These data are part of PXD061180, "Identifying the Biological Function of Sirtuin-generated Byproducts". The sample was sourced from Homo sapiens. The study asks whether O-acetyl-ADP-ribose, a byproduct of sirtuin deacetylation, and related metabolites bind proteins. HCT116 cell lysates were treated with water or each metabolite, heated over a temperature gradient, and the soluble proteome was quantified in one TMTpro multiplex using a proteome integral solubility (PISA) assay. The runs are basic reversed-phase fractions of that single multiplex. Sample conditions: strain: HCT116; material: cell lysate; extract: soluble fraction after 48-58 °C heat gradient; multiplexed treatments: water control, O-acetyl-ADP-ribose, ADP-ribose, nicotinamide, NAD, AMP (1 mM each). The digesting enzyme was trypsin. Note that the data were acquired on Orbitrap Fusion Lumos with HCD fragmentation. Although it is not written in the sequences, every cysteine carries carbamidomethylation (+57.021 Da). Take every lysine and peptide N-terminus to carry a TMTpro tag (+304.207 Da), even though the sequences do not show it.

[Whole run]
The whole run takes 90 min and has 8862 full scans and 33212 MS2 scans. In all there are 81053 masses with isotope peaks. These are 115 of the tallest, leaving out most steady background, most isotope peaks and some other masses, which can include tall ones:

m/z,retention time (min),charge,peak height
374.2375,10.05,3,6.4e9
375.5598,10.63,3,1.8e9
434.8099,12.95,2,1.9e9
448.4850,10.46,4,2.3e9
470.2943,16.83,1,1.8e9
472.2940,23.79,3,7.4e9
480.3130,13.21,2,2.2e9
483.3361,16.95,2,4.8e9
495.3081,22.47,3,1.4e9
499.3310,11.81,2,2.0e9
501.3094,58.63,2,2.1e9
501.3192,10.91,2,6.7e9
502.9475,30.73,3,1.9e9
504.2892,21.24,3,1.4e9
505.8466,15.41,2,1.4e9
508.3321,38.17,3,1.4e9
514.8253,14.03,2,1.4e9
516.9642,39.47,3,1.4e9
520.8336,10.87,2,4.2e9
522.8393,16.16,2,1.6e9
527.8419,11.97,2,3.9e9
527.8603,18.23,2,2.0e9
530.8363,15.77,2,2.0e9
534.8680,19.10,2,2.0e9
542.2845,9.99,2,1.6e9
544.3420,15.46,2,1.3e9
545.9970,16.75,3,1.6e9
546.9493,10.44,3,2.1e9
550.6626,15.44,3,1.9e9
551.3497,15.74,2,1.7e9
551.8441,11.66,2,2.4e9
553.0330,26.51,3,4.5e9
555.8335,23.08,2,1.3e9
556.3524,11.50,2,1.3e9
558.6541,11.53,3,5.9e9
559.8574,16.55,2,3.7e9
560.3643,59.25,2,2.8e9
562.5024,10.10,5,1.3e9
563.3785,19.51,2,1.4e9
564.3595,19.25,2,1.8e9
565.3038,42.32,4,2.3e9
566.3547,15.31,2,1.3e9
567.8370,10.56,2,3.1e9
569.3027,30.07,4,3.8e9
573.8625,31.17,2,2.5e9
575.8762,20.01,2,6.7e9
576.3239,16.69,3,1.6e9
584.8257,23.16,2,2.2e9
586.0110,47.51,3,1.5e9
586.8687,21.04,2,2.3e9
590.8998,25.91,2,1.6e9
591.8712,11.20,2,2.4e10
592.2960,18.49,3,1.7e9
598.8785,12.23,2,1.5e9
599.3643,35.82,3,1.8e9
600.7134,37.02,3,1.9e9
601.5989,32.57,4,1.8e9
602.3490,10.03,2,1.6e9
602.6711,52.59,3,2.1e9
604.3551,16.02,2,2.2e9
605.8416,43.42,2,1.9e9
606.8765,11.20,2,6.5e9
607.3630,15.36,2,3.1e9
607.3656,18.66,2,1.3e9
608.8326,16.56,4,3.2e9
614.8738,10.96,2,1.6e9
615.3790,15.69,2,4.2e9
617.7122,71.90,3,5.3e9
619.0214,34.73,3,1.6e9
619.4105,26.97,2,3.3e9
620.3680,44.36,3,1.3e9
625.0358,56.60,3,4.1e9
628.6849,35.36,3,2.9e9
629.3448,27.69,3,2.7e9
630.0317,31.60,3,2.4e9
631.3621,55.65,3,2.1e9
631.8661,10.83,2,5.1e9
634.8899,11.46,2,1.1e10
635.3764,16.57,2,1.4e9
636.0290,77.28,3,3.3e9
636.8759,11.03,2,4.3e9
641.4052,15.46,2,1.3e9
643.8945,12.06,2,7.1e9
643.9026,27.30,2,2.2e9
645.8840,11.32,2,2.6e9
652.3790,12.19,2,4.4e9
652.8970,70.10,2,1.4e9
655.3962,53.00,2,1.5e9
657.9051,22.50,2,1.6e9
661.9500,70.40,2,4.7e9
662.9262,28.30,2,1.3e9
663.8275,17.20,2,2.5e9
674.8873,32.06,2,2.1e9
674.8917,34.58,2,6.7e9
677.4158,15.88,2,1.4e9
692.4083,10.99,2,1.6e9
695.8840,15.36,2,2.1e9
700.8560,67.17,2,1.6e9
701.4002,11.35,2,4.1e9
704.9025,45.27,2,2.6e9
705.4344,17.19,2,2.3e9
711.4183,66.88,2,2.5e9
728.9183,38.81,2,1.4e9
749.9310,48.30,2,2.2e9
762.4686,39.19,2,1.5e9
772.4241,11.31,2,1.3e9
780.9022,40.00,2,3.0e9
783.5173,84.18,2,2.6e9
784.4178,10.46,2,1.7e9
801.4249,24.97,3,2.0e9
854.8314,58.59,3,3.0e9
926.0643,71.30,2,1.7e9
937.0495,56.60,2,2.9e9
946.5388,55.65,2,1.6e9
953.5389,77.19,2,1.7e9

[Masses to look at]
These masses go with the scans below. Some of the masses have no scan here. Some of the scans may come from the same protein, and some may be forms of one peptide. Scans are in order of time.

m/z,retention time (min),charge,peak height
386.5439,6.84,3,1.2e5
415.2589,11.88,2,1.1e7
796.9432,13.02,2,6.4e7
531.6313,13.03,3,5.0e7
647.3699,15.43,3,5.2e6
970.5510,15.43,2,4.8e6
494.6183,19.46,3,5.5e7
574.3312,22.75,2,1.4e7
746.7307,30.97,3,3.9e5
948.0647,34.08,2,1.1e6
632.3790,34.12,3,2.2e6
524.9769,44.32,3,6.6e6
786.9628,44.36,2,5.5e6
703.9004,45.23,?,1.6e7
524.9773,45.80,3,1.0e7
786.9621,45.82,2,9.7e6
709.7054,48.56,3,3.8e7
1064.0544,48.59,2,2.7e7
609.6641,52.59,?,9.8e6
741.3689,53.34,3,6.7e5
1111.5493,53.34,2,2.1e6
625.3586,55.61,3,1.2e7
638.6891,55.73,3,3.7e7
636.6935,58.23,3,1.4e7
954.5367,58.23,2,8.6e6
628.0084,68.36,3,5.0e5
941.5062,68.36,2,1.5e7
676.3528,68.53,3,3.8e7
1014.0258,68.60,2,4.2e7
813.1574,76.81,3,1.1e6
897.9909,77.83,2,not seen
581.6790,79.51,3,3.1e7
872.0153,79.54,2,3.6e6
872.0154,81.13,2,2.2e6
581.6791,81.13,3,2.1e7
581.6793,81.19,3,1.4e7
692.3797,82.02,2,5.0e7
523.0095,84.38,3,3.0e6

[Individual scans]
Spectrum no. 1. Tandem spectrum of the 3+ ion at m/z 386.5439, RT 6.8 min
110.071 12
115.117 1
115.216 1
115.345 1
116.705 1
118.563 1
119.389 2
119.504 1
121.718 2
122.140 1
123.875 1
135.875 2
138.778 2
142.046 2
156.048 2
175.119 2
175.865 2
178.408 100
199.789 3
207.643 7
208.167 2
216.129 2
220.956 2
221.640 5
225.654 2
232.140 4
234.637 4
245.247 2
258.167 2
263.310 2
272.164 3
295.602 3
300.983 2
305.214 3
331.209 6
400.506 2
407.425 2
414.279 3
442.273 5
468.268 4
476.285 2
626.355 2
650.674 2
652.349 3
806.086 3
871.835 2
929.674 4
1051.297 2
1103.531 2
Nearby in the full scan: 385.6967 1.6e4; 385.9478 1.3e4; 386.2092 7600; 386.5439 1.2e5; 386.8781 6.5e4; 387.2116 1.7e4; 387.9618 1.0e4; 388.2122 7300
Explained peaks: 175.119 y1+ +R, 232.140 y2+ +G, 331.209 y3+ +V, 468.268 y4+ +H, 234.637 y4++, 442.273 b1+ +H, 221.640 b1++, 272.164 b2++ +T, 652.349 y6-CH4SO+, 626.355 b3-CH4SO+, 414.279 a1+, 110.071 immonium H, 305.214 cleaved tag
Putative IDs: {"HTM(+15.99)HVGR": "99%"}
From: Cdc42 effector protein 4 (CDC42EP4, Q9H3Q1) (or a close relative)

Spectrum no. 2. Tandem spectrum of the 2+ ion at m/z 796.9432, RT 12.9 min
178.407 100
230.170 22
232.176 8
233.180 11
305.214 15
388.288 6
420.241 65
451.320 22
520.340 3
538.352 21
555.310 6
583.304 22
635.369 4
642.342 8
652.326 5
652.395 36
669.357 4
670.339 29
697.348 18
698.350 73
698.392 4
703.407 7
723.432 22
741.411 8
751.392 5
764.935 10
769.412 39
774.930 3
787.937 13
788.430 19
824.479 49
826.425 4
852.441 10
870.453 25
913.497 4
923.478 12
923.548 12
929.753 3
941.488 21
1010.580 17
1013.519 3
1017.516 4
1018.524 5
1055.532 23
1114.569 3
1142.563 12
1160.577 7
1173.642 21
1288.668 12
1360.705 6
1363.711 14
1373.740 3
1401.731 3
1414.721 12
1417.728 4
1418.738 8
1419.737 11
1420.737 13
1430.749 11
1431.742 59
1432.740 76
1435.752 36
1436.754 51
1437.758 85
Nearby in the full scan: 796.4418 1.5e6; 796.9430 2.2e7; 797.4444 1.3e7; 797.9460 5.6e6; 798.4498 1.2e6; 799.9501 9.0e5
Explained peaks: 451.320 y1+ +K, 538.352 y2+ +S, 652.395 y3+ +N, 723.432 y4+ +A, 824.479 y5+ +T, 923.548 y6+ +V, 1010.580 y7+ +S, 1173.642 y8+ +Y, 420.241 b1+ +D, 583.304 b2+ +Y, 670.339 b3+ +S, 870.453 b5+ +VT, 941.488 b6+ +A, 1055.532 b7+ +N, 1142.563 b8+ +S, 520.340 y2-H2O+, 635.369 y3-NH3+, 652.326 b3-H2O+, 751.392 b4-H2O+, 852.441 b5-H2O+, 923.478 b6-H2O+, 555.310 a2+, 642.342 a3+, 913.497 a6+, 1114.569 a8+, 787.937 parent-H2O++, 788.430 parent-NH3++, 305.214 cleaved tag
Putative IDs: {"DYSVTANSK": "99%"}
From: L-lactate dehydrogenase B chain (LDHB, P07195)

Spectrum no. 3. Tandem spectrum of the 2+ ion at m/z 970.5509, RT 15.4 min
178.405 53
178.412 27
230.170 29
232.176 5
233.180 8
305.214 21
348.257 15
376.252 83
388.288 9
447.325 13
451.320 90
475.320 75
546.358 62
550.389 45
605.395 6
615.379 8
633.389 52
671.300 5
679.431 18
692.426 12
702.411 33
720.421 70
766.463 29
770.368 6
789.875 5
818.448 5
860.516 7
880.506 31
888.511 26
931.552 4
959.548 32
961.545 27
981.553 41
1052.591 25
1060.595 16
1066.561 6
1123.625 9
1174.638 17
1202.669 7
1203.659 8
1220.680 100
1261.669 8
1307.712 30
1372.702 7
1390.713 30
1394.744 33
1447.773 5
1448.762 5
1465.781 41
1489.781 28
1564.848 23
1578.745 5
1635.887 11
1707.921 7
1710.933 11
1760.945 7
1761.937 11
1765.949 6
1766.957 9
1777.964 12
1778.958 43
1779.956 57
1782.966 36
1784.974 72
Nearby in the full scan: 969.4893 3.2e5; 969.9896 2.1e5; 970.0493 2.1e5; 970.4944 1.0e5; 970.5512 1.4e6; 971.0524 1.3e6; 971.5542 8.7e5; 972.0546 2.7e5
Explained peaks: 451.320 y1+ +K, 550.389 y2+ +V, 679.431 y3+ +E, 766.463 y4+ +S, 880.506 y5+ +N, 981.553 y6+ +T, 1052.591 y7+ +A, 1123.625 y8+ +A, 1220.680 y9+ +P, 1307.712 y10+ +S, 1394.744 y11+ +S, 1465.781 y12+ +A, 1564.848 y13+ +V, 376.252 b1+ +A, 475.320 b2+ +V, 546.358 b3+ +A, 633.389 b4+ +S, 720.421 b5+ +S, 888.511 b7+ +PA, 959.548 b8+ +A, 1060.595 b9+ +T, 1174.638 b10+ +N, 1261.669 b11+ +S, 1390.713 b12+ +E, 1489.781 b13+ +V, 1202.669 y9-H2O+, 1203.659 y9-NH3+, 1447.773 y12-H2O+, 1448.762 y12-NH3+, 615.379 b4-H2O+, 702.411 b5-H2O+, 1372.702 b12-H2O+, 348.257 a1+, 447.325 a2+, 605.395 a4+, 692.426 a5+, 860.516 a7+, 931.552 a8+, 961.545 parent-H2O++, 305.214 cleaved tag
Putative IDs: {"AVASSPAATNSEVK": "99%"}
From: Calmodulin-regulated spectrin-associated protein 3 (CAMSAP3, Q9P1Y5)

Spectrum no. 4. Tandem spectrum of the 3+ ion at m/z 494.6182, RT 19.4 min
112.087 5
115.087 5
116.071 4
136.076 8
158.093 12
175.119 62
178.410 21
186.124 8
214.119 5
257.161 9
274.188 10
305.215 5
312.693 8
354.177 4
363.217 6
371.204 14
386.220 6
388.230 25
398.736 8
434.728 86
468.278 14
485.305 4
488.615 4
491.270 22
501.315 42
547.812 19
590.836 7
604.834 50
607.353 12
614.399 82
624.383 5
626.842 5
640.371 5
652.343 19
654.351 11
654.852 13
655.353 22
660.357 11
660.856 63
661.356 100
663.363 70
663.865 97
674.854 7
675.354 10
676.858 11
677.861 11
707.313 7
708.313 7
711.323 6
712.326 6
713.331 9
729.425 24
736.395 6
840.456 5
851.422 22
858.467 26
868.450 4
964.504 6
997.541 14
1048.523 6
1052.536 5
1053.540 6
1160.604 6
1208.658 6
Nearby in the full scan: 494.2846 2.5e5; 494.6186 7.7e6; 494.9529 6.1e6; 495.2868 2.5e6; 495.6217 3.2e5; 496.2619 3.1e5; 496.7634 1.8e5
Explained peaks: 175.119 y1+ +R, 274.188 y2+ +V, 388.230 y3+ +N, 501.315 y4+ +I, 614.399 y5+ +I, 729.425 y6+ +D, 858.467 y7+ +E, 468.278 b1+ +Y, 624.383 b2+ +R, 312.693 b2++, 868.450 b4+ +ED, 434.728 b4++, 491.270 b5++ +I, 547.812 b6++ +I, 1208.658 b7+ +N, 604.834 b7++, 158.093 y1-NH3+, 257.161 y2-NH3+, 371.204 y3-NH3+, 840.456 y7-H2O+, 997.541 y8-NH3+, 607.353 b2-NH3+, 736.395 b3-NH3+, 851.422 b4-NH3+, 964.504 b5-NH3+, 488.615 parent-H2O+++, 186.124 int. NV-CO, 214.119 int. NV, 112.087 immonium R-NH3, 136.076 immonium Y, 305.215 cleaved tag
Putative IDs: {"YREDIINVR": "99%"}
From: Rab GTPase-binding effector protein 1 (RABEP1, Q15276)

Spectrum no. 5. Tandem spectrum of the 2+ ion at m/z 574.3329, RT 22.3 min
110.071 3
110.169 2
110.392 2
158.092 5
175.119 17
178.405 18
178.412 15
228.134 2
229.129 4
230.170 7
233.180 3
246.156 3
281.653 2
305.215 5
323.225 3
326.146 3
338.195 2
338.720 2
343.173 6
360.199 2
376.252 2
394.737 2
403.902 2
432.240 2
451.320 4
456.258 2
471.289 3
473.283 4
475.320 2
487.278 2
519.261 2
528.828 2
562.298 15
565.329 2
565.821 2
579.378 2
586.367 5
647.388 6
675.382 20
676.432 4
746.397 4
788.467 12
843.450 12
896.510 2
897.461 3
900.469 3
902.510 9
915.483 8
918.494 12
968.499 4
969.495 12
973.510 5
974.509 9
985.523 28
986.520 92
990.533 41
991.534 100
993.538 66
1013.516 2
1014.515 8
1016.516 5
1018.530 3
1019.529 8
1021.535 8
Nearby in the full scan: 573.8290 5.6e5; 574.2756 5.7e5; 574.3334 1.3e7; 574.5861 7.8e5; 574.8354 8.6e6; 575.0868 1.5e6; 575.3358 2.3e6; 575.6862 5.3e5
Explained peaks: 175.119 y1+ +R, 246.156 y2+ +A, 360.199 y3+ +N, 473.283 y4+ +L, 586.367 y5+ +I, 746.397 y6+ +C, 562.298 b2+ +PC, 675.382 b3+ +I, 788.467 b4+ +L, 902.510 b5+ +N, 158.092 y1-NH3+, 229.129 y2-NH3+, 343.173 y3-NH3+, 456.258 y4-NH3+, 647.388 a3+, 565.329 parent-H2O++, 565.821 parent-NH3++, 305.215 cleaved tag
Putative IDs: {"PCILNAR": "99%"}
From: L-lactate dehydrogenase B chain (LDHB, P07195)

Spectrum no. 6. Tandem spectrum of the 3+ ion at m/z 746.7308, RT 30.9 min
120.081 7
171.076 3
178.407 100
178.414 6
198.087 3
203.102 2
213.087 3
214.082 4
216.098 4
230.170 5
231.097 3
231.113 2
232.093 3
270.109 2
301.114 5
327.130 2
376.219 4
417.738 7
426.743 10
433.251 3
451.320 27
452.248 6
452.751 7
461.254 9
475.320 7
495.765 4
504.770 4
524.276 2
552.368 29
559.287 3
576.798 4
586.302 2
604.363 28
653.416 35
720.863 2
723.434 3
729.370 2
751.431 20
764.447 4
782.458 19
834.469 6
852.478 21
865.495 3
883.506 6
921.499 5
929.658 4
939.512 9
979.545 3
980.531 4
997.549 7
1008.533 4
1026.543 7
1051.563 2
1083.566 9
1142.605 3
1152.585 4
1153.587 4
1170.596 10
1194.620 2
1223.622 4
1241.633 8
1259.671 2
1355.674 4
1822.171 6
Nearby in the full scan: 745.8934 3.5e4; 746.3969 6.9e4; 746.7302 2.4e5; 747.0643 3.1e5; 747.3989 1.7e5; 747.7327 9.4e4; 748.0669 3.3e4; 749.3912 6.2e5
Explained peaks: 451.320 y1+ +K, 552.368 y2+ +T, 653.416 y3+ +T, 782.458 y4+ +E, 883.506 y5+ +T, 997.549 y6+ +N, 475.320 b2+ +GL, 604.363 b3+ +E, 751.431 b4+ +F, 852.478 b5+ +T, 939.512 b6+ +S, 1026.543 b7+ +S, 1083.566 b8+ +G, 1170.596 b9+ +S, 1241.633 b10+ +A, 1355.674 b11+ +N, 764.447 y4-H2O+, 865.495 y5-H2O+, 433.251 y5-H2O++, 979.545 y6-H2O+, 980.531 y6-NH3+, 1051.563 y7-NH3+, 1194.620 y9-H2O+, 834.469 b5-H2O+, 921.499 b6-H2O+, 1008.533 b7-H2O+, 1152.585 b9-H2O+, 1223.622 b10-H2O+, 723.434 a4+, 1142.605 a9+, 198.087 int. NT-H2O, 203.102 int. TT, 213.087 int. TE-H2O, 214.082 int. SSG-H2O, 216.098 int. NT, 231.097 int. TE, 232.093 int. SSG, 120.081 immonium F, 1153.587 b9-H2O+ 13C
Putative IDs: {"GLEFTSSGSANTETTK": "99%"}
From: Non-selective voltage-gated ion channel VDAC1 (VDAC1, P21796)

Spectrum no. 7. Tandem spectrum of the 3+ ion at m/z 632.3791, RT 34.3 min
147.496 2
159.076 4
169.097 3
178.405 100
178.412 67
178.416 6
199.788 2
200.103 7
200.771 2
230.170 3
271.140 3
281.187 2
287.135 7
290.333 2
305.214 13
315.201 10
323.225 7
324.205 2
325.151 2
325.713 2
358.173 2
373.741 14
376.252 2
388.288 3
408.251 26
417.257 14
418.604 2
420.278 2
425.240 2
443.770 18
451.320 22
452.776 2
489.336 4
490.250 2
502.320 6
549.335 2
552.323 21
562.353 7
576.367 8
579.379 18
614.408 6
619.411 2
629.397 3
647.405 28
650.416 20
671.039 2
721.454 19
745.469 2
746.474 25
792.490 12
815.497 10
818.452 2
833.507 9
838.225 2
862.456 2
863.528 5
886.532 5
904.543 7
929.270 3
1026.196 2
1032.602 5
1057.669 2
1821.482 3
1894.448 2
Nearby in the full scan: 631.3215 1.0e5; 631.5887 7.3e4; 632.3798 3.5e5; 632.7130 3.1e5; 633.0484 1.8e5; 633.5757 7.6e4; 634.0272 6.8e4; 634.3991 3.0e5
Explained peaks: 451.320 y1+ +K, 579.379 y2+ +Q, 650.416 y3+ +A, 325.713 y3++, 721.454 y4+ +A, 792.490 y5+ +A, 863.528 y6+ +A, 376.252 b1+ +A, 489.336 b2+ +L, 576.367 b3+ +S, 647.405 b4+ +A, 746.474 b5+ +V, 833.507 b6+ +S, 904.543 b7+ +A, 1032.602 b8+ +Q, 562.353 y2-NH3+, 629.397 b4-H2O+, 815.497 b6-H2O+, 886.532 b7-H2O+, 619.411 a4+, 271.140 int. AQA, 287.135 int. SAQ, 358.173 int. SAQA, 305.214 cleaved tag
Putative IDs: {"ALSAVSAQAAAAQK": "99%"}
From: Transcription initiation factor TFIID subunit 4 (TAF4, O00268)

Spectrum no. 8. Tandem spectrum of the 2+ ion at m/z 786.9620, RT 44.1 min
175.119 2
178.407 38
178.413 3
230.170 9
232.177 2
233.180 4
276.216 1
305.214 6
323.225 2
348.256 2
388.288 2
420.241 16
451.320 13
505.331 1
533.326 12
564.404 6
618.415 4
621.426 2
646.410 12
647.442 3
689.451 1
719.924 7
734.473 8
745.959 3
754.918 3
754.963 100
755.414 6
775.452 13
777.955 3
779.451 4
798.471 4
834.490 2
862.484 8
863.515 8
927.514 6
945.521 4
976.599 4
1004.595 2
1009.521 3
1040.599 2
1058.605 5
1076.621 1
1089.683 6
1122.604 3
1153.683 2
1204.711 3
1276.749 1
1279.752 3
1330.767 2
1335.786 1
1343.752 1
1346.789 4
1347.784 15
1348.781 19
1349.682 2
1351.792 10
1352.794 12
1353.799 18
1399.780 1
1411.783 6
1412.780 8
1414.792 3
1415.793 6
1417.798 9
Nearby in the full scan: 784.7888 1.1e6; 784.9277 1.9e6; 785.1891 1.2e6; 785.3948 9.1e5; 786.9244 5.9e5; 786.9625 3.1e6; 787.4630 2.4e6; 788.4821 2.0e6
Explained peaks: 451.320 y1+ +K, 564.404 y2+ +L, 798.471 y4+ +SM(+15.99), 927.514 y5+ +E, 1040.599 y6+ +I, 1153.683 y7+ +L, 420.241 b1+ +D, 533.326 b2+ +L, 646.410 b3+ +I, 775.452 b4+ +E, 862.484 b5+ +S, 1009.521 b6+ +M(+15.99), 1122.604 b7+ +L, 647.442 y3-CH4SO+, 734.473 y4-CH4SO+, 863.515 y5-CH4SO+, 976.599 y6-CH4SO+, 1089.683 y7-CH4SO+, 945.521 b6-CH4SO+, 1058.605 b7-CH4SO+, 505.331 a2+, 618.415 a3+, 834.490 a5+, 754.963 parent-CH4SO++, 777.955 parent-H2O++, 305.214 cleaved tag
Putative IDs: {"DLIESM(+15.99)LK": "99%"}
From: L-lactate dehydrogenase B chain (LDHB, P07195)

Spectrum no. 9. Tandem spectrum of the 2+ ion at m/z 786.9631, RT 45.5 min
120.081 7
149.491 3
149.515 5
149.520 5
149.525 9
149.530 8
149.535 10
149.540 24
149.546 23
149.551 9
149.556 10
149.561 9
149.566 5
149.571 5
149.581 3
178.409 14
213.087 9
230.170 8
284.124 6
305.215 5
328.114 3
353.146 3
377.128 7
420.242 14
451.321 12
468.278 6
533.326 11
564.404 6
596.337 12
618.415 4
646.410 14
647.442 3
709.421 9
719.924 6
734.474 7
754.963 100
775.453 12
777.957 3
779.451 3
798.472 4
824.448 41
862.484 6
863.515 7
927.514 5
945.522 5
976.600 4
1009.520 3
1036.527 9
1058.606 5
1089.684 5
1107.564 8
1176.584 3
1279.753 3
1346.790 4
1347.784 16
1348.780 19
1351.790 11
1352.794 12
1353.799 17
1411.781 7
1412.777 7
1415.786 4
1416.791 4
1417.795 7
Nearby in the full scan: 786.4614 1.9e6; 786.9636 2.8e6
Same precursor as scan 8. The peaks in common include scan 8's b3+, b4+, b5+, b6+, y1+, y2+, y4+ and y5+.
Explained peaks: 451.321 y1+ +K, 564.404 y2+ +L, 798.472 y4+ +SM(+15.99), 927.514 y5+ +E, 420.242 b1+ +D, 533.326 b2+ +L, 646.410 b3+ +I, 775.453 b4+ +E, 862.484 b5+ +S, 1009.520 b6+ +M(+15.99), 647.442 y3-CH4SO+, 734.474 y4-CH4SO+, 863.515 y5-CH4SO+, 976.600 y6-CH4SO+, 1089.684 y7-CH4SO+, 945.522 b6-CH4SO+, 1058.606 b7-CH4SO+, 618.415 a3+, 754.963 parent-CH4SO++, 777.957 parent-H2O++, 305.215 cleaved tag
Putative IDs: {"DLIESM(+15.99)LK": "90%"}
From: L-lactate dehydrogenase B chain (LDHB, P07195)

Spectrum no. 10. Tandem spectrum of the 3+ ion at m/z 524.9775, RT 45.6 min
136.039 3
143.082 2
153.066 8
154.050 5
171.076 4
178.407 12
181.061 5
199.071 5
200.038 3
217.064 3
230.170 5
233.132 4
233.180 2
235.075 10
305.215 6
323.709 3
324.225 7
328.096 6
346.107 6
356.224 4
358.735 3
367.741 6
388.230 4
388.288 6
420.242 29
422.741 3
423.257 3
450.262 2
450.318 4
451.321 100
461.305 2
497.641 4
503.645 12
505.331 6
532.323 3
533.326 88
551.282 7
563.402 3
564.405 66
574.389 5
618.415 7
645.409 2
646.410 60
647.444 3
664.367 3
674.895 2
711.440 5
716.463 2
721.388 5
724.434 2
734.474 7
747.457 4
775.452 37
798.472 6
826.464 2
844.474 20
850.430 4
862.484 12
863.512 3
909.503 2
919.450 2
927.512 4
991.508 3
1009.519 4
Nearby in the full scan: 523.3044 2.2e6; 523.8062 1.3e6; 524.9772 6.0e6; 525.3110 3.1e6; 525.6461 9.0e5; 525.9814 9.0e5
Same neutral mass as scan 9, in a different charge state and at about the same time. The peaks in common include scan 9's b3+, b4+, b5+, b6+, y1+, y2+, y4+ and y5+.
Explained peaks: 451.321 y1+ +K, 564.405 y2+ +L, 711.440 y3+ +M(+15.99), 356.224 y3++, 798.472 y4+ +S, 927.512 y5+ +E, 420.242 b1+ +D, 533.326 b2+ +L, 646.410 b3+ +I, 775.452 b4+ +E, 862.484 b5+ +S, 1009.519 b6+ +M(+15.99), 647.444 y3-CH4SO+, 324.225 y3-CH4SO++, 734.474 y4-CH4SO+, 863.512 y5-CH4SO+, 909.503 y5-H2O+, 844.474 b5-H2O+, 991.508 b6-H2O+, 505.331 a2+, 618.415 a3+, 747.457 a4+, 503.645 parent-CH4SO+++, 217.064 int. SM(+15.99)-H2O, 235.075 int. SM(+15.99), 305.215 cleaved tag
Putative IDs: {"DLIESM(+15.99)LK": "99%"}
From: L-lactate dehydrogenase B chain (LDHB, P07195)

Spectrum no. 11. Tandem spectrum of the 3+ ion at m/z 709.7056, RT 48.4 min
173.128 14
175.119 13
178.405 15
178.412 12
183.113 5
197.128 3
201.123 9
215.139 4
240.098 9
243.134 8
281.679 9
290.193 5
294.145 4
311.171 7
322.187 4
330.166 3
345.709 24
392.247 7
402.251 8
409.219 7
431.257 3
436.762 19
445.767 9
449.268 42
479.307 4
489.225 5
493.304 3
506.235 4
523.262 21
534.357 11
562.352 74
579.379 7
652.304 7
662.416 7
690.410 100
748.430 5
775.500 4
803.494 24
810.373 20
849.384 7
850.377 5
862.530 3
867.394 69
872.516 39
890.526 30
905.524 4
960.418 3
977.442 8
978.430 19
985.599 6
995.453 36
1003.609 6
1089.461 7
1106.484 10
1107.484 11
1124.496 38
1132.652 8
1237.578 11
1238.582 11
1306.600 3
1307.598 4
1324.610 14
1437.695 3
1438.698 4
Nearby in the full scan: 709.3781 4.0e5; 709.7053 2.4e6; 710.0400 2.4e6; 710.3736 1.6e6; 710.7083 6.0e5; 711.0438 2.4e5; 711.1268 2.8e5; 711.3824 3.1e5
Explained peaks: 175.119 y1+ +R, 322.187 y2+ +F, 409.219 y3+ +S, 523.262 y4+ +N, 652.304 y5+ +E, 810.373 y7+ +TG, 867.394 y8+ +G, 995.453 y9+ +Q, 1124.496 y10+ +E, 1237.578 y11+ +L, 1324.610 y12+ +S, 1437.695 y13+ +L, 392.247 b1+ +S, 449.268 b2+ +G, 562.352 b3+ +L, 690.410 b4+ +Q, 803.494 b5+ +L, 890.526 b6+ +S, 1003.609 b7+ +L, 1132.652 b8+ +E, 506.235 y4-NH3+, 849.384 y8-H2O+, 977.442 y9-H2O+, 978.430 y9-NH3+, 489.225 y9-H2O++, 1106.484 y10-H2O+, 1306.600 y12-H2O+, 431.257 b2-H2O+, 872.516 b6-H2O+, 985.599 b7-H2O+, 534.357 a3+, 662.416 a4+, 775.500 a5+, 862.530 a6+, 173.128 int. LS-CO, 183.113 int. LS-H2O, 201.123 int. LS, 215.139 int. LE-CO, 243.134 int. LE, 330.166 int. SLE, 1107.484 y10-H2O+ 13C, 1238.582 y11+ 13C, 1307.598 y12-H2O+ 13C, 1438.698 y13+ 13C
Putative IDs: {"SGLQLSLEQGTGENSFR": "99%"}
From: Nuclear autoantigen Sp-100 (SP100, P23497)

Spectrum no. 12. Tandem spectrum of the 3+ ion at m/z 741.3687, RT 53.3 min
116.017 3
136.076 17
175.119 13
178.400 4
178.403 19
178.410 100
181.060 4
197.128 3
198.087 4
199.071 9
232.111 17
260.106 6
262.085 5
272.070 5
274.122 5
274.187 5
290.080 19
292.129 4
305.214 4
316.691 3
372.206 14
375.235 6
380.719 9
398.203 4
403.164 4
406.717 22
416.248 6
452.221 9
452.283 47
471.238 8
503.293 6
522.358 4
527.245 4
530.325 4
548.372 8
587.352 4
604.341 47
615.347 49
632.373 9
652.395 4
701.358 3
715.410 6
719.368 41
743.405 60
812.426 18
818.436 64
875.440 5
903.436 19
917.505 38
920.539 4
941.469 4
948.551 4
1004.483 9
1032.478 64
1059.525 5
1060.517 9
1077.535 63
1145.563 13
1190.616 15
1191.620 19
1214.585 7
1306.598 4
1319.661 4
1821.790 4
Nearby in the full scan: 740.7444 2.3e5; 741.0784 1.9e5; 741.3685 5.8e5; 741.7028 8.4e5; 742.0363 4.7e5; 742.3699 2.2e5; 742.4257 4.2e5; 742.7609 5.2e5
Explained peaks: 175.119 y1+ +R, 274.187 y2+ +V, 375.235 y3+ +T, 503.293 y4+ +Q, 604.341 y5+ +T, 719.368 y6+ +D, 818.436 y7+ +V, 917.505 y8+ +V, 1077.535 y9+ +C, 1190.616 y10+ +I, 1319.661 y11+ +E, 452.283 b1+ +F, 615.347 b2+ +Y, 743.405 b3+ +Q, 903.436 b4+ +C, 1032.478 b5+ +E, 1145.563 b6+ +I, 701.358 y6-H2O+, 1059.525 y9-H2O+, 1060.517 y9-NH3+, 587.352 a2+, 715.410 a3+, 875.440 a4+, 1004.483 a5+, 232.111 int. CV-CO, 260.106 int. CV, 262.085 int. CE-CO, 272.070 int. CE-H2O, 274.122 int. IC, 290.080 int. CE, 292.129 int. YQ, 403.164 int. CEI, 136.076 immonium Y, 305.214 cleaved tag, 1191.620 y10+ 13C
Putative IDs: {"FYQCEICVVDTQTVR": "99%"}
From: Ubiquitin thioesterase OTU1 (YOD1, Q5VVQ6)

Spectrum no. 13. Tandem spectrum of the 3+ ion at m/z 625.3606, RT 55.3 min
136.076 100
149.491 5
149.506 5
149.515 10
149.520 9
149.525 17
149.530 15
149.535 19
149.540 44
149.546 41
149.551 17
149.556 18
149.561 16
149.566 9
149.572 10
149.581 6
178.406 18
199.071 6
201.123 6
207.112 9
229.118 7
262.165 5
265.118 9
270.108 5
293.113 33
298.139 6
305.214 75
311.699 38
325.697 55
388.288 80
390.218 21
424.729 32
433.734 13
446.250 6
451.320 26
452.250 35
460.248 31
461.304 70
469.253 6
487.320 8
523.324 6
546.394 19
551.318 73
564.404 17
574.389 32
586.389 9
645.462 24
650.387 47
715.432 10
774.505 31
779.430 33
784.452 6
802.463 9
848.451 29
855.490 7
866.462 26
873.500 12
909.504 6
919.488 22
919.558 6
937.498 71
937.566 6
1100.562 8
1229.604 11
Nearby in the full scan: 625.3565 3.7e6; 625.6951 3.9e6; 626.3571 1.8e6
Explained peaks: no ion series assigned
Putative IDs: unassigned

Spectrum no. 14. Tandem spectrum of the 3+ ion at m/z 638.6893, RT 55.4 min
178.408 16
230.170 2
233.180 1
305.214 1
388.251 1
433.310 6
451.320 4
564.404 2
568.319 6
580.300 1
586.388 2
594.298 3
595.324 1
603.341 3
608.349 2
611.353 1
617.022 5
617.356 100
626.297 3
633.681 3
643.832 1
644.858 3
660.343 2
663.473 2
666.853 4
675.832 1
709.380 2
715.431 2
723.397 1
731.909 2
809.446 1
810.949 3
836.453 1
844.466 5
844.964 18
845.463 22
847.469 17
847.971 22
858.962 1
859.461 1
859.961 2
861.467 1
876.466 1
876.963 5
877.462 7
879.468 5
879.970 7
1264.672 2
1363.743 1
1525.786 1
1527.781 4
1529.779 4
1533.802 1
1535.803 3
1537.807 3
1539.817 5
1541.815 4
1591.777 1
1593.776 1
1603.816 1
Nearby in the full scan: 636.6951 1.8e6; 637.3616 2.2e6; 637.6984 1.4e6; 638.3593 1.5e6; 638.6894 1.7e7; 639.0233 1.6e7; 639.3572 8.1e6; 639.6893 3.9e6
Explained peaks: 451.320 y1+ +K, 564.404 y2+ +I, 663.473 y3+ +V, 568.319 y7++, 1264.672 y8+ +E, 1363.743 y9+ +V, 731.909 y10++ +V, 433.310 y1-H2O+, 723.397 y10-NH3++, 586.388 b3-CH4SO+, 715.431 b4-CH4SO+, 617.356 parent-CH4SO+++, 305.214 cleaved tag
Putative IDs: {"M(+15.99)VVESAYEVIK with a sodium ion in place of a proton (+21.982 Da); the site is not settled": "40%", "none of these": "60%"}
From: L-lactate dehydrogenase B chain (LDHB, P07195), if the peptide is right

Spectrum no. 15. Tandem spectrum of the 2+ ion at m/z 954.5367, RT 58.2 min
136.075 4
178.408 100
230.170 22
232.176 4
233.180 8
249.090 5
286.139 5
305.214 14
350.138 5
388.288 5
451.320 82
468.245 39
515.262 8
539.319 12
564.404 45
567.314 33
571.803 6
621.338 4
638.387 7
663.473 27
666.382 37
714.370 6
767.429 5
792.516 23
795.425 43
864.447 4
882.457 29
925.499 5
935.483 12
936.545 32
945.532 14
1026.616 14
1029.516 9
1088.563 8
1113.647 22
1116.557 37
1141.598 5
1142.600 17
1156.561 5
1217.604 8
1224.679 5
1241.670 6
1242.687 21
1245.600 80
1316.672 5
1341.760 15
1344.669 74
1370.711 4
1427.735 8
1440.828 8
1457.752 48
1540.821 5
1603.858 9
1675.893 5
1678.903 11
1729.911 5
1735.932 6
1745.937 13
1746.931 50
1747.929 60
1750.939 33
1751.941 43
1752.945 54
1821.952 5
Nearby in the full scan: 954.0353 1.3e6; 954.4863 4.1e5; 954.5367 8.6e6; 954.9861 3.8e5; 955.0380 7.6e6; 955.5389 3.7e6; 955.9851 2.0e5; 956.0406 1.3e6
Explained peaks: 451.320 y1+ +K, 564.404 y2+ +I, 663.473 y3+ +V, 792.516 y4+ +E, 1026.616 y6+ +AY, 1113.647 y7+ +S, 1242.687 y8+ +E, 1341.760 y9+ +V, 1440.828 y10+ +V, 468.245 b1+ +M(+31.99), 567.314 b2+ +V, 666.382 b3+ +V, 795.425 b4+ +E, 882.457 b5+ +S, 1116.557 b7+ +AY, 1245.600 b8+ +E, 1344.669 b9+ +V, 1457.752 b10+ +I, 1224.679 y8-H2O+, 864.447 b5-H2O+, 935.483 b6-H2O+, 539.319 a2+, 638.387 a3+, 767.429 a4+, 1088.563 a7+, 1217.604 a8+, 1316.672 a9+, 945.532 parent-H2O++, 136.075 immonium Y, 305.214 cleaved tag
Putative IDs: {"M(+31.99)VVESAYEVIK": "90%"}
From: L-lactate dehydrogenase B chain (LDHB, P07195)

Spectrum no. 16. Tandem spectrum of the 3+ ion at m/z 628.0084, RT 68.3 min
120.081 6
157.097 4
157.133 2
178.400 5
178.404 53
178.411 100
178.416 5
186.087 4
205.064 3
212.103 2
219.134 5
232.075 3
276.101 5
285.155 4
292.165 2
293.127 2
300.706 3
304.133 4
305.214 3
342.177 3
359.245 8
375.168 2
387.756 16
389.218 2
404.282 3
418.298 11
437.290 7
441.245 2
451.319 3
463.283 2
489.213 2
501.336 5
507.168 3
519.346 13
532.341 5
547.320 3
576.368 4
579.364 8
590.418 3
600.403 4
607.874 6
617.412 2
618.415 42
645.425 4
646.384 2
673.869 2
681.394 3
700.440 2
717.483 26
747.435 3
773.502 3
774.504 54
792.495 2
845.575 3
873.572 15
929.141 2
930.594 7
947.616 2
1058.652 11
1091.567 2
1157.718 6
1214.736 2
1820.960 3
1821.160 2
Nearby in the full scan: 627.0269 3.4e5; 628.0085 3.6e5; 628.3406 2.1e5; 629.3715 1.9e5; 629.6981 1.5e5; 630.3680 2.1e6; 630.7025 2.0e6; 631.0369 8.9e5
Explained peaks: 219.134 y2+ +IS, 418.298 b1+ +I, 519.346 b2+ +T, 618.415 b3+ +V, 717.483 b4+ +V, 774.504 b5+ +G, 873.572 b6+ +V, 930.594 b7+ +G, 1058.652 b8+ +Q, 1157.718 b9+ +V, 1214.736 b10+ +G, 501.336 b2-H2O+, 600.403 b3-H2O+, 590.418 a3+, 845.575 a6+, 276.101 int. GM(+15.99)A, 285.155 int. VGQ, 304.133 int. VGM(+15.99), 342.177 int. GVGQ, 375.168 int. VGM(+15.99)A, 305.214 cleaved tag
Putative IDs: {"ITVVGVGQVGM(+15.99)ACAIS": "99%"}
From: L-lactate dehydrogenase B chain (LDHB, P07195)

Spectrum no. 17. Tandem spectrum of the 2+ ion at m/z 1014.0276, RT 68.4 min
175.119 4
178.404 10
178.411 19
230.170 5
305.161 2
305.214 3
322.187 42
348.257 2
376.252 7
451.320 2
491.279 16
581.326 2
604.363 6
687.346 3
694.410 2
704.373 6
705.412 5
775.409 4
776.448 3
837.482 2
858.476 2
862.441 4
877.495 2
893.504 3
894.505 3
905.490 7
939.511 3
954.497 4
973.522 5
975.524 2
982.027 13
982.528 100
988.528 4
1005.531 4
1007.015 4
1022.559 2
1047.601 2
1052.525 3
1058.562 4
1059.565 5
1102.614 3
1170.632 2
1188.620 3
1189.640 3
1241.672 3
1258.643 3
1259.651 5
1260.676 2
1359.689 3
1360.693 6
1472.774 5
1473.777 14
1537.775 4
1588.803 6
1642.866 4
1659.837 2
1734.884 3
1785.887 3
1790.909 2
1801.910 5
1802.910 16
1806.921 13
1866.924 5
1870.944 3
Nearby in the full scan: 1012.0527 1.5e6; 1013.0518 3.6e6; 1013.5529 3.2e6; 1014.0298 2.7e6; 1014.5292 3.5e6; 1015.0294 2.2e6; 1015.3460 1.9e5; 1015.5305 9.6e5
Explained peaks: 175.119 y1+ +R, 322.187 y2+ +F, 704.373 y6+, 775.409 y7+ +A, 862.441 y8+ +S, 975.524 y9+ +I, 376.252 b1+ +A, 491.279 b2+ +D, 604.363 b3+ +L, 705.412 b4+ +T, 776.448 b5+ +A, 905.490 b6+ +E, 1052.525 b7+ +M(+15.99), 305.161 y2-NH3+, 687.346 y6-NH3+, 1058.562 y10-CH4SO+, 1258.643 y12-CH4SO+, 1359.689 y13-CH4SO+, 1472.774 y14-CH4SO+, 988.528 b7-CH4SO+, 348.257 a1+, 877.495 a6+, 982.027 parent-CH4SO++, 305.214 cleaved tag, 1059.565 y10-CH4SO+ 13C
Putative IDs: {"ADLTAEM(+15.99)ISAPLGDFR": "99%"}
From: Cdc42 effector protein 4 (CDC42EP4, Q9H3Q1)

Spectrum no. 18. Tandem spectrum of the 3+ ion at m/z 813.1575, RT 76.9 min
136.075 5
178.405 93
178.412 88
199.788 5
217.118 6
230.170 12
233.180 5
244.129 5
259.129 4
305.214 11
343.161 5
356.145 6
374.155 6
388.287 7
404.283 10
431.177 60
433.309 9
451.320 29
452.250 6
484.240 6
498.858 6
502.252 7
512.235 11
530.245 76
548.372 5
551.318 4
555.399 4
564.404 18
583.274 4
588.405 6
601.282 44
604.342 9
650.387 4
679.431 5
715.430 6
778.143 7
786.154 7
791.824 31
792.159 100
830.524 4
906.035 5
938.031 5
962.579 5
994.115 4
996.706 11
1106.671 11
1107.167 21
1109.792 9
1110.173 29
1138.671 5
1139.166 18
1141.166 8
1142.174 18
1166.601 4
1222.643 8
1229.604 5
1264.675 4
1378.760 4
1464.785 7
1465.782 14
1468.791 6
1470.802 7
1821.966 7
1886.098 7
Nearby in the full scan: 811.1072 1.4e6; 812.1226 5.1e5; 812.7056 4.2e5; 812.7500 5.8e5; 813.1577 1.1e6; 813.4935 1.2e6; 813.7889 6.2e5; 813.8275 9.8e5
Explained peaks: 451.320 y1+ +K, 564.404 y2+ +L, 996.706 y3+ +K, 498.858 y3++, 1109.792 y4+ +I, 555.399 y4++, 452.250 b1+ +M(+15.99), 551.318 b2+ +V, 650.387 b3+ +V, 1229.604 b8+, 433.309 y1-H2O+, 715.430 b4-CH4SO+, 1264.675 b9-CH4SO+, 791.824 parent-CH4SO+++, 136.075 immonium Y, 305.214 cleaved tag
Putative IDs: {"M(+15.99)VVESAYEVIKLK": "90%"}
From: L-lactate dehydrogenase B chain (LDHB, P07195)

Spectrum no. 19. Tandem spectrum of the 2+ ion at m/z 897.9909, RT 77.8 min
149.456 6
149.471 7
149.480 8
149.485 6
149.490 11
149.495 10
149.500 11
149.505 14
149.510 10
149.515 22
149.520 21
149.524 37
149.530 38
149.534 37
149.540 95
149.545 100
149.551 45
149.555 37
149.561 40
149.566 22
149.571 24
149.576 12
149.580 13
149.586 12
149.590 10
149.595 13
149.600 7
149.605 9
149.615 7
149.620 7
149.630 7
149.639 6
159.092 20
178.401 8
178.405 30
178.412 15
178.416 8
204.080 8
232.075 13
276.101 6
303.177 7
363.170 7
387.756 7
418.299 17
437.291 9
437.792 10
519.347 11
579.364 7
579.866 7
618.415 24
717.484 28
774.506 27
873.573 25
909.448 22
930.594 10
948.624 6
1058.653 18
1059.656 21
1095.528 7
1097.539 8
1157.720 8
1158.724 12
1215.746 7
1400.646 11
Relative to scan 16, this peptide measures about 87.04 Da lighter. Shared peaks include scan 16's b2+, b3+, b4+, b5+, b6+, b7+, b8+ and b9+.
Explained peaks: 363.170 y3+ +CAI, 418.299 b1+ +I, 519.347 b2+ +T, 618.415 b3+ +V, 717.484 b4+ +V, 774.506 b5+ +G, 873.573 b6+ +V, 930.594 b7+ +G, 1058.653 b8+ +Q, 1157.720 b9+ +V, 1059.656 b8+ 13C
Putative IDs: {"ITVVGVGQVGM(+15.99)ACAI": "99%"}
From: L-lactate dehydrogenase B chain (LDHB, P07195)

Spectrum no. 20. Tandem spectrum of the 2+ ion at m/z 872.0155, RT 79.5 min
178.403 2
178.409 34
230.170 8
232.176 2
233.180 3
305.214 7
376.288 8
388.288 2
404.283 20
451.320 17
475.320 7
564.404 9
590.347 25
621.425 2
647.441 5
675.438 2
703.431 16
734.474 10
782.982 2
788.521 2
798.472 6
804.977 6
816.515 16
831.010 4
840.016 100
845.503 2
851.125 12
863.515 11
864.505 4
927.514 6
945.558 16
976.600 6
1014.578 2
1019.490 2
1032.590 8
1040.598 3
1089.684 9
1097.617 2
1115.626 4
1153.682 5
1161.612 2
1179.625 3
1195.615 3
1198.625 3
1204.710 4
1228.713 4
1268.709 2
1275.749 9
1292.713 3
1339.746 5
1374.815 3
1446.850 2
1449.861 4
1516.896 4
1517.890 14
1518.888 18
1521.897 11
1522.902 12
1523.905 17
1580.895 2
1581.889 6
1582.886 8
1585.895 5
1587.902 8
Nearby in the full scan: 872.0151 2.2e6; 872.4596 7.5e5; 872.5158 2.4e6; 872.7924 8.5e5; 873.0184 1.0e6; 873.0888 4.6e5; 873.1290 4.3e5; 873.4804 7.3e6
Compared with scan 9, the neutral mass is about 170.10 Da heavier. Recurring here: that scan's y1+, y2+, y4+ and y5+. Moved by the same mass: scan 9's b1+ to 590.347 (b3+ here), b2+ to 703.431 (b4+ here), b3+ to 816.515 (b5+ here), b4+ to 945.558 (b6+ here), b5+ to 1032.590 (b7+ here).
Explained peaks: 451.320 y1+ +K, 564.404 y2+ +L, 798.472 y4+ +SM(+15.99), 927.514 y5+ +E, 1040.598 y6+ +I, 1153.682 y7+ +L, 1268.709 y8+ +D, 1339.746 y9+ +A, 404.283 b1+ +V, 475.320 b2+ +A, 590.347 b3+ +D, 703.431 b4+ +L, 816.515 b5+ +I, 945.558 b6+ +E, 1032.590 b7+ +S, 1179.625 b8+ +M(+15.99), 1292.713 b9+ +L, 647.441 y3-CH4SO+, 734.474 y4-CH4SO+, 863.515 y5-CH4SO+, 976.600 y6-CH4SO+, 1089.684 y7-CH4SO+, 1204.710 y8-CH4SO+, 1275.749 y9-CH4SO+, 1014.578 b7-H2O+, 1115.626 b8-CH4SO+, 1161.612 b8-H2O+, 1228.713 b9-CH4SO+, 376.288 a1+, 675.438 a4+, 788.521 a5+, 840.016 parent-CH4SO++, 305.214 cleaved tag
Putative IDs: {"VADLIESM(+15.99)LK": "99%"}
From: L-lactate dehydrogenase B chain (LDHB, P07195)

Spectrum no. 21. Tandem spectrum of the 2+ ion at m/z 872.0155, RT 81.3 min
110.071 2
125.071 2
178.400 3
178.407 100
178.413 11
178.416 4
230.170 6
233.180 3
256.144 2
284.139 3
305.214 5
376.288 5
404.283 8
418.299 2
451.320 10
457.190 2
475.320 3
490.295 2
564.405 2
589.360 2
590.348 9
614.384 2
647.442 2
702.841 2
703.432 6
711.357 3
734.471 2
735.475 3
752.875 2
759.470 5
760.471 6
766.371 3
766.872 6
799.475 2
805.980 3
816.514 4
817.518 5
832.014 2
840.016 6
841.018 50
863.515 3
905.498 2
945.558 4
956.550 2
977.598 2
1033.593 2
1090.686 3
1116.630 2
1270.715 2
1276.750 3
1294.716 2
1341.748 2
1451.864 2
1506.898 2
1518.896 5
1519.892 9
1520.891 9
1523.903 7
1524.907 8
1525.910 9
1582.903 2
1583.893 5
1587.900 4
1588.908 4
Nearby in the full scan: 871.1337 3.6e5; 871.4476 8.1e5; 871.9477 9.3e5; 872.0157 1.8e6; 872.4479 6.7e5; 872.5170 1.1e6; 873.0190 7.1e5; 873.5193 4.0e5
The same precursor as scan 20, but 2 min later. Recurring here: that scan's b1+, b2+, b3+, b4+, b5+, b6+, y1+ and y2+.
Explained peaks: 451.320 y1+ +K, 564.405 y2+ +L, 404.283 b1+ +V, 475.320 b2+ +A, 590.348 b3+ +D, 703.432 b4+ +L, 816.514 b5+ +I, 945.558 b6+ +E, 647.442 y3-CH4SO+, 734.471 y4-CH4SO+, 863.515 y5-CH4SO+, 376.288 a1+, 840.016 parent-CH4SO++, 305.214 cleaved tag
Putative IDs: {"VADLIESM(+15.99)LK": "90%"}
From: L-lactate dehydrogenase B chain (LDHB, P07195)

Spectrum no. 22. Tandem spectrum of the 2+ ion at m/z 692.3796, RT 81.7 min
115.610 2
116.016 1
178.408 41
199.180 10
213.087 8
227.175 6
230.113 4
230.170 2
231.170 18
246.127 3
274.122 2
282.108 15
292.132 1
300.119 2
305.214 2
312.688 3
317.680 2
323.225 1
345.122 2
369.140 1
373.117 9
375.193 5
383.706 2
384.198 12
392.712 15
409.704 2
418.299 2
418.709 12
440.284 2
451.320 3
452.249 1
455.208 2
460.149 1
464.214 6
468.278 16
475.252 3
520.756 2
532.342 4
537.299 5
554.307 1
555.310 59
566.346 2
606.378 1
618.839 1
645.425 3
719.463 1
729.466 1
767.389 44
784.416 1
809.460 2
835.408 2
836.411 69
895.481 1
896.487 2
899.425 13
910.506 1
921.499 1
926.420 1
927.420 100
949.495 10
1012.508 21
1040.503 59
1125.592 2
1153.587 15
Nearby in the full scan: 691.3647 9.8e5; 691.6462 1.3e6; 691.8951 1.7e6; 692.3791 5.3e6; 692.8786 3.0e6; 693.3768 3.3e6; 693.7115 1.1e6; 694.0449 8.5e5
Explained peaks: 231.170 y2+ +IV, 468.278 b1+ +Y, 555.310 b2+ +S, 767.389 b4+ +PD, 927.420 b5+ +C, 1040.503 b6+ +I, 1153.587 b7+ +I, 537.299 b2-H2O+, 440.284 a1+, 899.425 a5+, 1012.508 a6+, 1125.592 a7+, 199.180 int. II-CO, 213.087 int. PD, 227.175 int. II, 246.127 int. CI-CO, 274.122 int. CI, 282.108 int. SPD-H2O, 300.119 int. SPD, 373.117 int. PDC, 460.149 int. SPDC, 305.214 cleaved tag
Putative IDs: {"YSPDCIIIV": "99%"}
From: L-lactate dehydrogenase B chain (LDHB, P07195)

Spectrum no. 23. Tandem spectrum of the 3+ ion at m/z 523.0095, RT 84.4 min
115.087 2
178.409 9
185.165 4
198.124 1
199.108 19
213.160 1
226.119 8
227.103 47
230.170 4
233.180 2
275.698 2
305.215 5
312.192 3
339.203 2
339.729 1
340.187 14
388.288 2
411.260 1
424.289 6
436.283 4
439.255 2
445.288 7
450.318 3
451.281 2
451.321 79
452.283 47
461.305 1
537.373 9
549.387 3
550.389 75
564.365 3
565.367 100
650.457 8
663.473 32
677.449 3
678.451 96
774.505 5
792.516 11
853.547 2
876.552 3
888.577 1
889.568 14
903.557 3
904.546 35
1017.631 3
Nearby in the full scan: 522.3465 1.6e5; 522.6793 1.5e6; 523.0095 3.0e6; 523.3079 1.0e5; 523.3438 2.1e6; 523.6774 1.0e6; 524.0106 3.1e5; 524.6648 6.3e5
Explained peaks: 451.321 y1+ +K, 550.389 y2+ +V, 275.698 y2++, 663.473 y3+ +I, 792.516 y4+ +Q(+0.98), 889.568 y5+ +P, 445.288 y5++, 452.283 b1+ +F, 565.367 b2+ +I, 678.451 b3+ +I, 904.546 b5+ +PQ(+0.98), 1017.631 b6+ +I, 774.505 y4-H2O+, 424.289 a1+, 537.373 a2+, 650.457 a3+, 876.552 a5+, 185.165 int. IV-CO, 199.108 int. PQ(+0.98)-CO, 213.160 int. IV, 227.103 int. PQ(+0.98), 340.187 int. IPQ(+0.98), 439.255 int. PQ(+0.98)IV, 305.215 cleaved tag
Putative IDs: {"FIIPQ(+0.98)IVK": "99%"}
From: L-lactate dehydrogenase B chain (LDHB, P07195)

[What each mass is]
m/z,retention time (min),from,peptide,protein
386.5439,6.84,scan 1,HTM(+15.99)HVGR,CDC42EP4 (or a close relative)
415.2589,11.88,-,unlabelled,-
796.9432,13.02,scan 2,DYSVTANSK,LDHB
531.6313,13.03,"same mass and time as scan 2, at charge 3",DYSVTANSK,LDHB
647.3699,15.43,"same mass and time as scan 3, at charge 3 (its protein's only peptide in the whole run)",AVASSPAATNSEVK,CAMSAP3 (rests on one peptide)
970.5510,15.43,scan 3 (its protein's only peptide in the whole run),AVASSPAATNSEVK,CAMSAP3 (rests on one peptide)
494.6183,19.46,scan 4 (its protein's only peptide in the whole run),YREDIINVR,RABEP1 (rests on one peptide)
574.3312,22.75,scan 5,PCILNAR,LDHB
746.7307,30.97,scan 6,GLEFTSSGSANTETTK,VDAC1
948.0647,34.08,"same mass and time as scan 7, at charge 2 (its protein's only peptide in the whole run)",ALSAVSAQAAAAQK,TAF4 (rests on one peptide)
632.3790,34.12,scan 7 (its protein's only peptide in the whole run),ALSAVSAQAAAAQK,TAF4 (rests on one peptide)
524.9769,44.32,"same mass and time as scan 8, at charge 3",DLIESM(+15.99)LK,LDHB
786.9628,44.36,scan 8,DLIESM(+15.99)LK,LDHB
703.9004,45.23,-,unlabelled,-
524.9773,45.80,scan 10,DLIESM(+15.99)LK,LDHB
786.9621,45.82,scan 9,DLIESM(+15.99)LK,LDHB
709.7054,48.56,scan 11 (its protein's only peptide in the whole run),SGLQLSLEQGTGENSFR,SP100 (rests on one peptide)
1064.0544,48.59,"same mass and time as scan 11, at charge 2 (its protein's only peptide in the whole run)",SGLQLSLEQGTGENSFR,SP100 (rests on one peptide)
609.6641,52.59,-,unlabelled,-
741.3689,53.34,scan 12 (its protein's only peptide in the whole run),FYQCEICVVDTQTVR,YOD1 (rests on one peptide)
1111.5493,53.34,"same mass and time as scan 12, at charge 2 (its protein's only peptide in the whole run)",FYQCEICVVDTQTVR,YOD1 (rests on one peptide)
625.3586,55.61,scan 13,unlabelled,-
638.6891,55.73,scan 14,"M(+15.99)VVESAYEVIK, carrying a sodium ion in place of a proton (+21.982 Da) at an undetermined site (only a guess)","LDHB, if the peptide is right"
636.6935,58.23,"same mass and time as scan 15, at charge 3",M(+31.99)VVESAYEVIK,LDHB
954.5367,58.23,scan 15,M(+31.99)VVESAYEVIK,LDHB
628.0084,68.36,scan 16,ITVVGVGQVGM(+15.99)ACAIS,LDHB
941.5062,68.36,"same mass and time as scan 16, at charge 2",ITVVGVGQVGM(+15.99)ACAIS,LDHB
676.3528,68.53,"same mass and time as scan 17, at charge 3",ADLTAEM(+15.99)ISAPLGDFR,CDC42EP4
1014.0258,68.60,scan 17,ADLTAEM(+15.99)ISAPLGDFR,CDC42EP4
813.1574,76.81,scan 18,M(+15.99)VVESAYEVIKLK,LDHB
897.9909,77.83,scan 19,ITVVGVGQVGM(+15.99)ACAI,LDHB
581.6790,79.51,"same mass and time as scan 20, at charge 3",VADLIESM(+15.99)LK,LDHB
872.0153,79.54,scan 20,VADLIESM(+15.99)LK,LDHB
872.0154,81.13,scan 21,VADLIESM(+15.99)LK,LDHB
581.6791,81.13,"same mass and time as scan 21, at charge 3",VADLIESM(+15.99)LK,LDHB
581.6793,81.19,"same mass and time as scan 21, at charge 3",VADLIESM(+15.99)LK,LDHB
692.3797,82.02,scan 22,YSPDCIIIV,LDHB
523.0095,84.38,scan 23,FIIPQ(+0.98)IVK,LDHB

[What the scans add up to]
- Scans 1 and 17: 2 peptides of Cdc42 effector protein 4 (CDC42EP4, Q9H3Q1). These scans cover residues 20-42 of its 356 residues. 1 of the peptides could also come from a close relative.
- Scans 2, 5, 8, 9, 10, 15, 16, 18, 19, 20, 21, 22 and 23: 10 peptides of L-lactate dehydrogenase B chain (LDHB, P07195). These scans cover residues 24-39, 83-91, 120-136, 234-246, 257-266 and 293-299 of its 334 residues. Scan 14 may belong here too.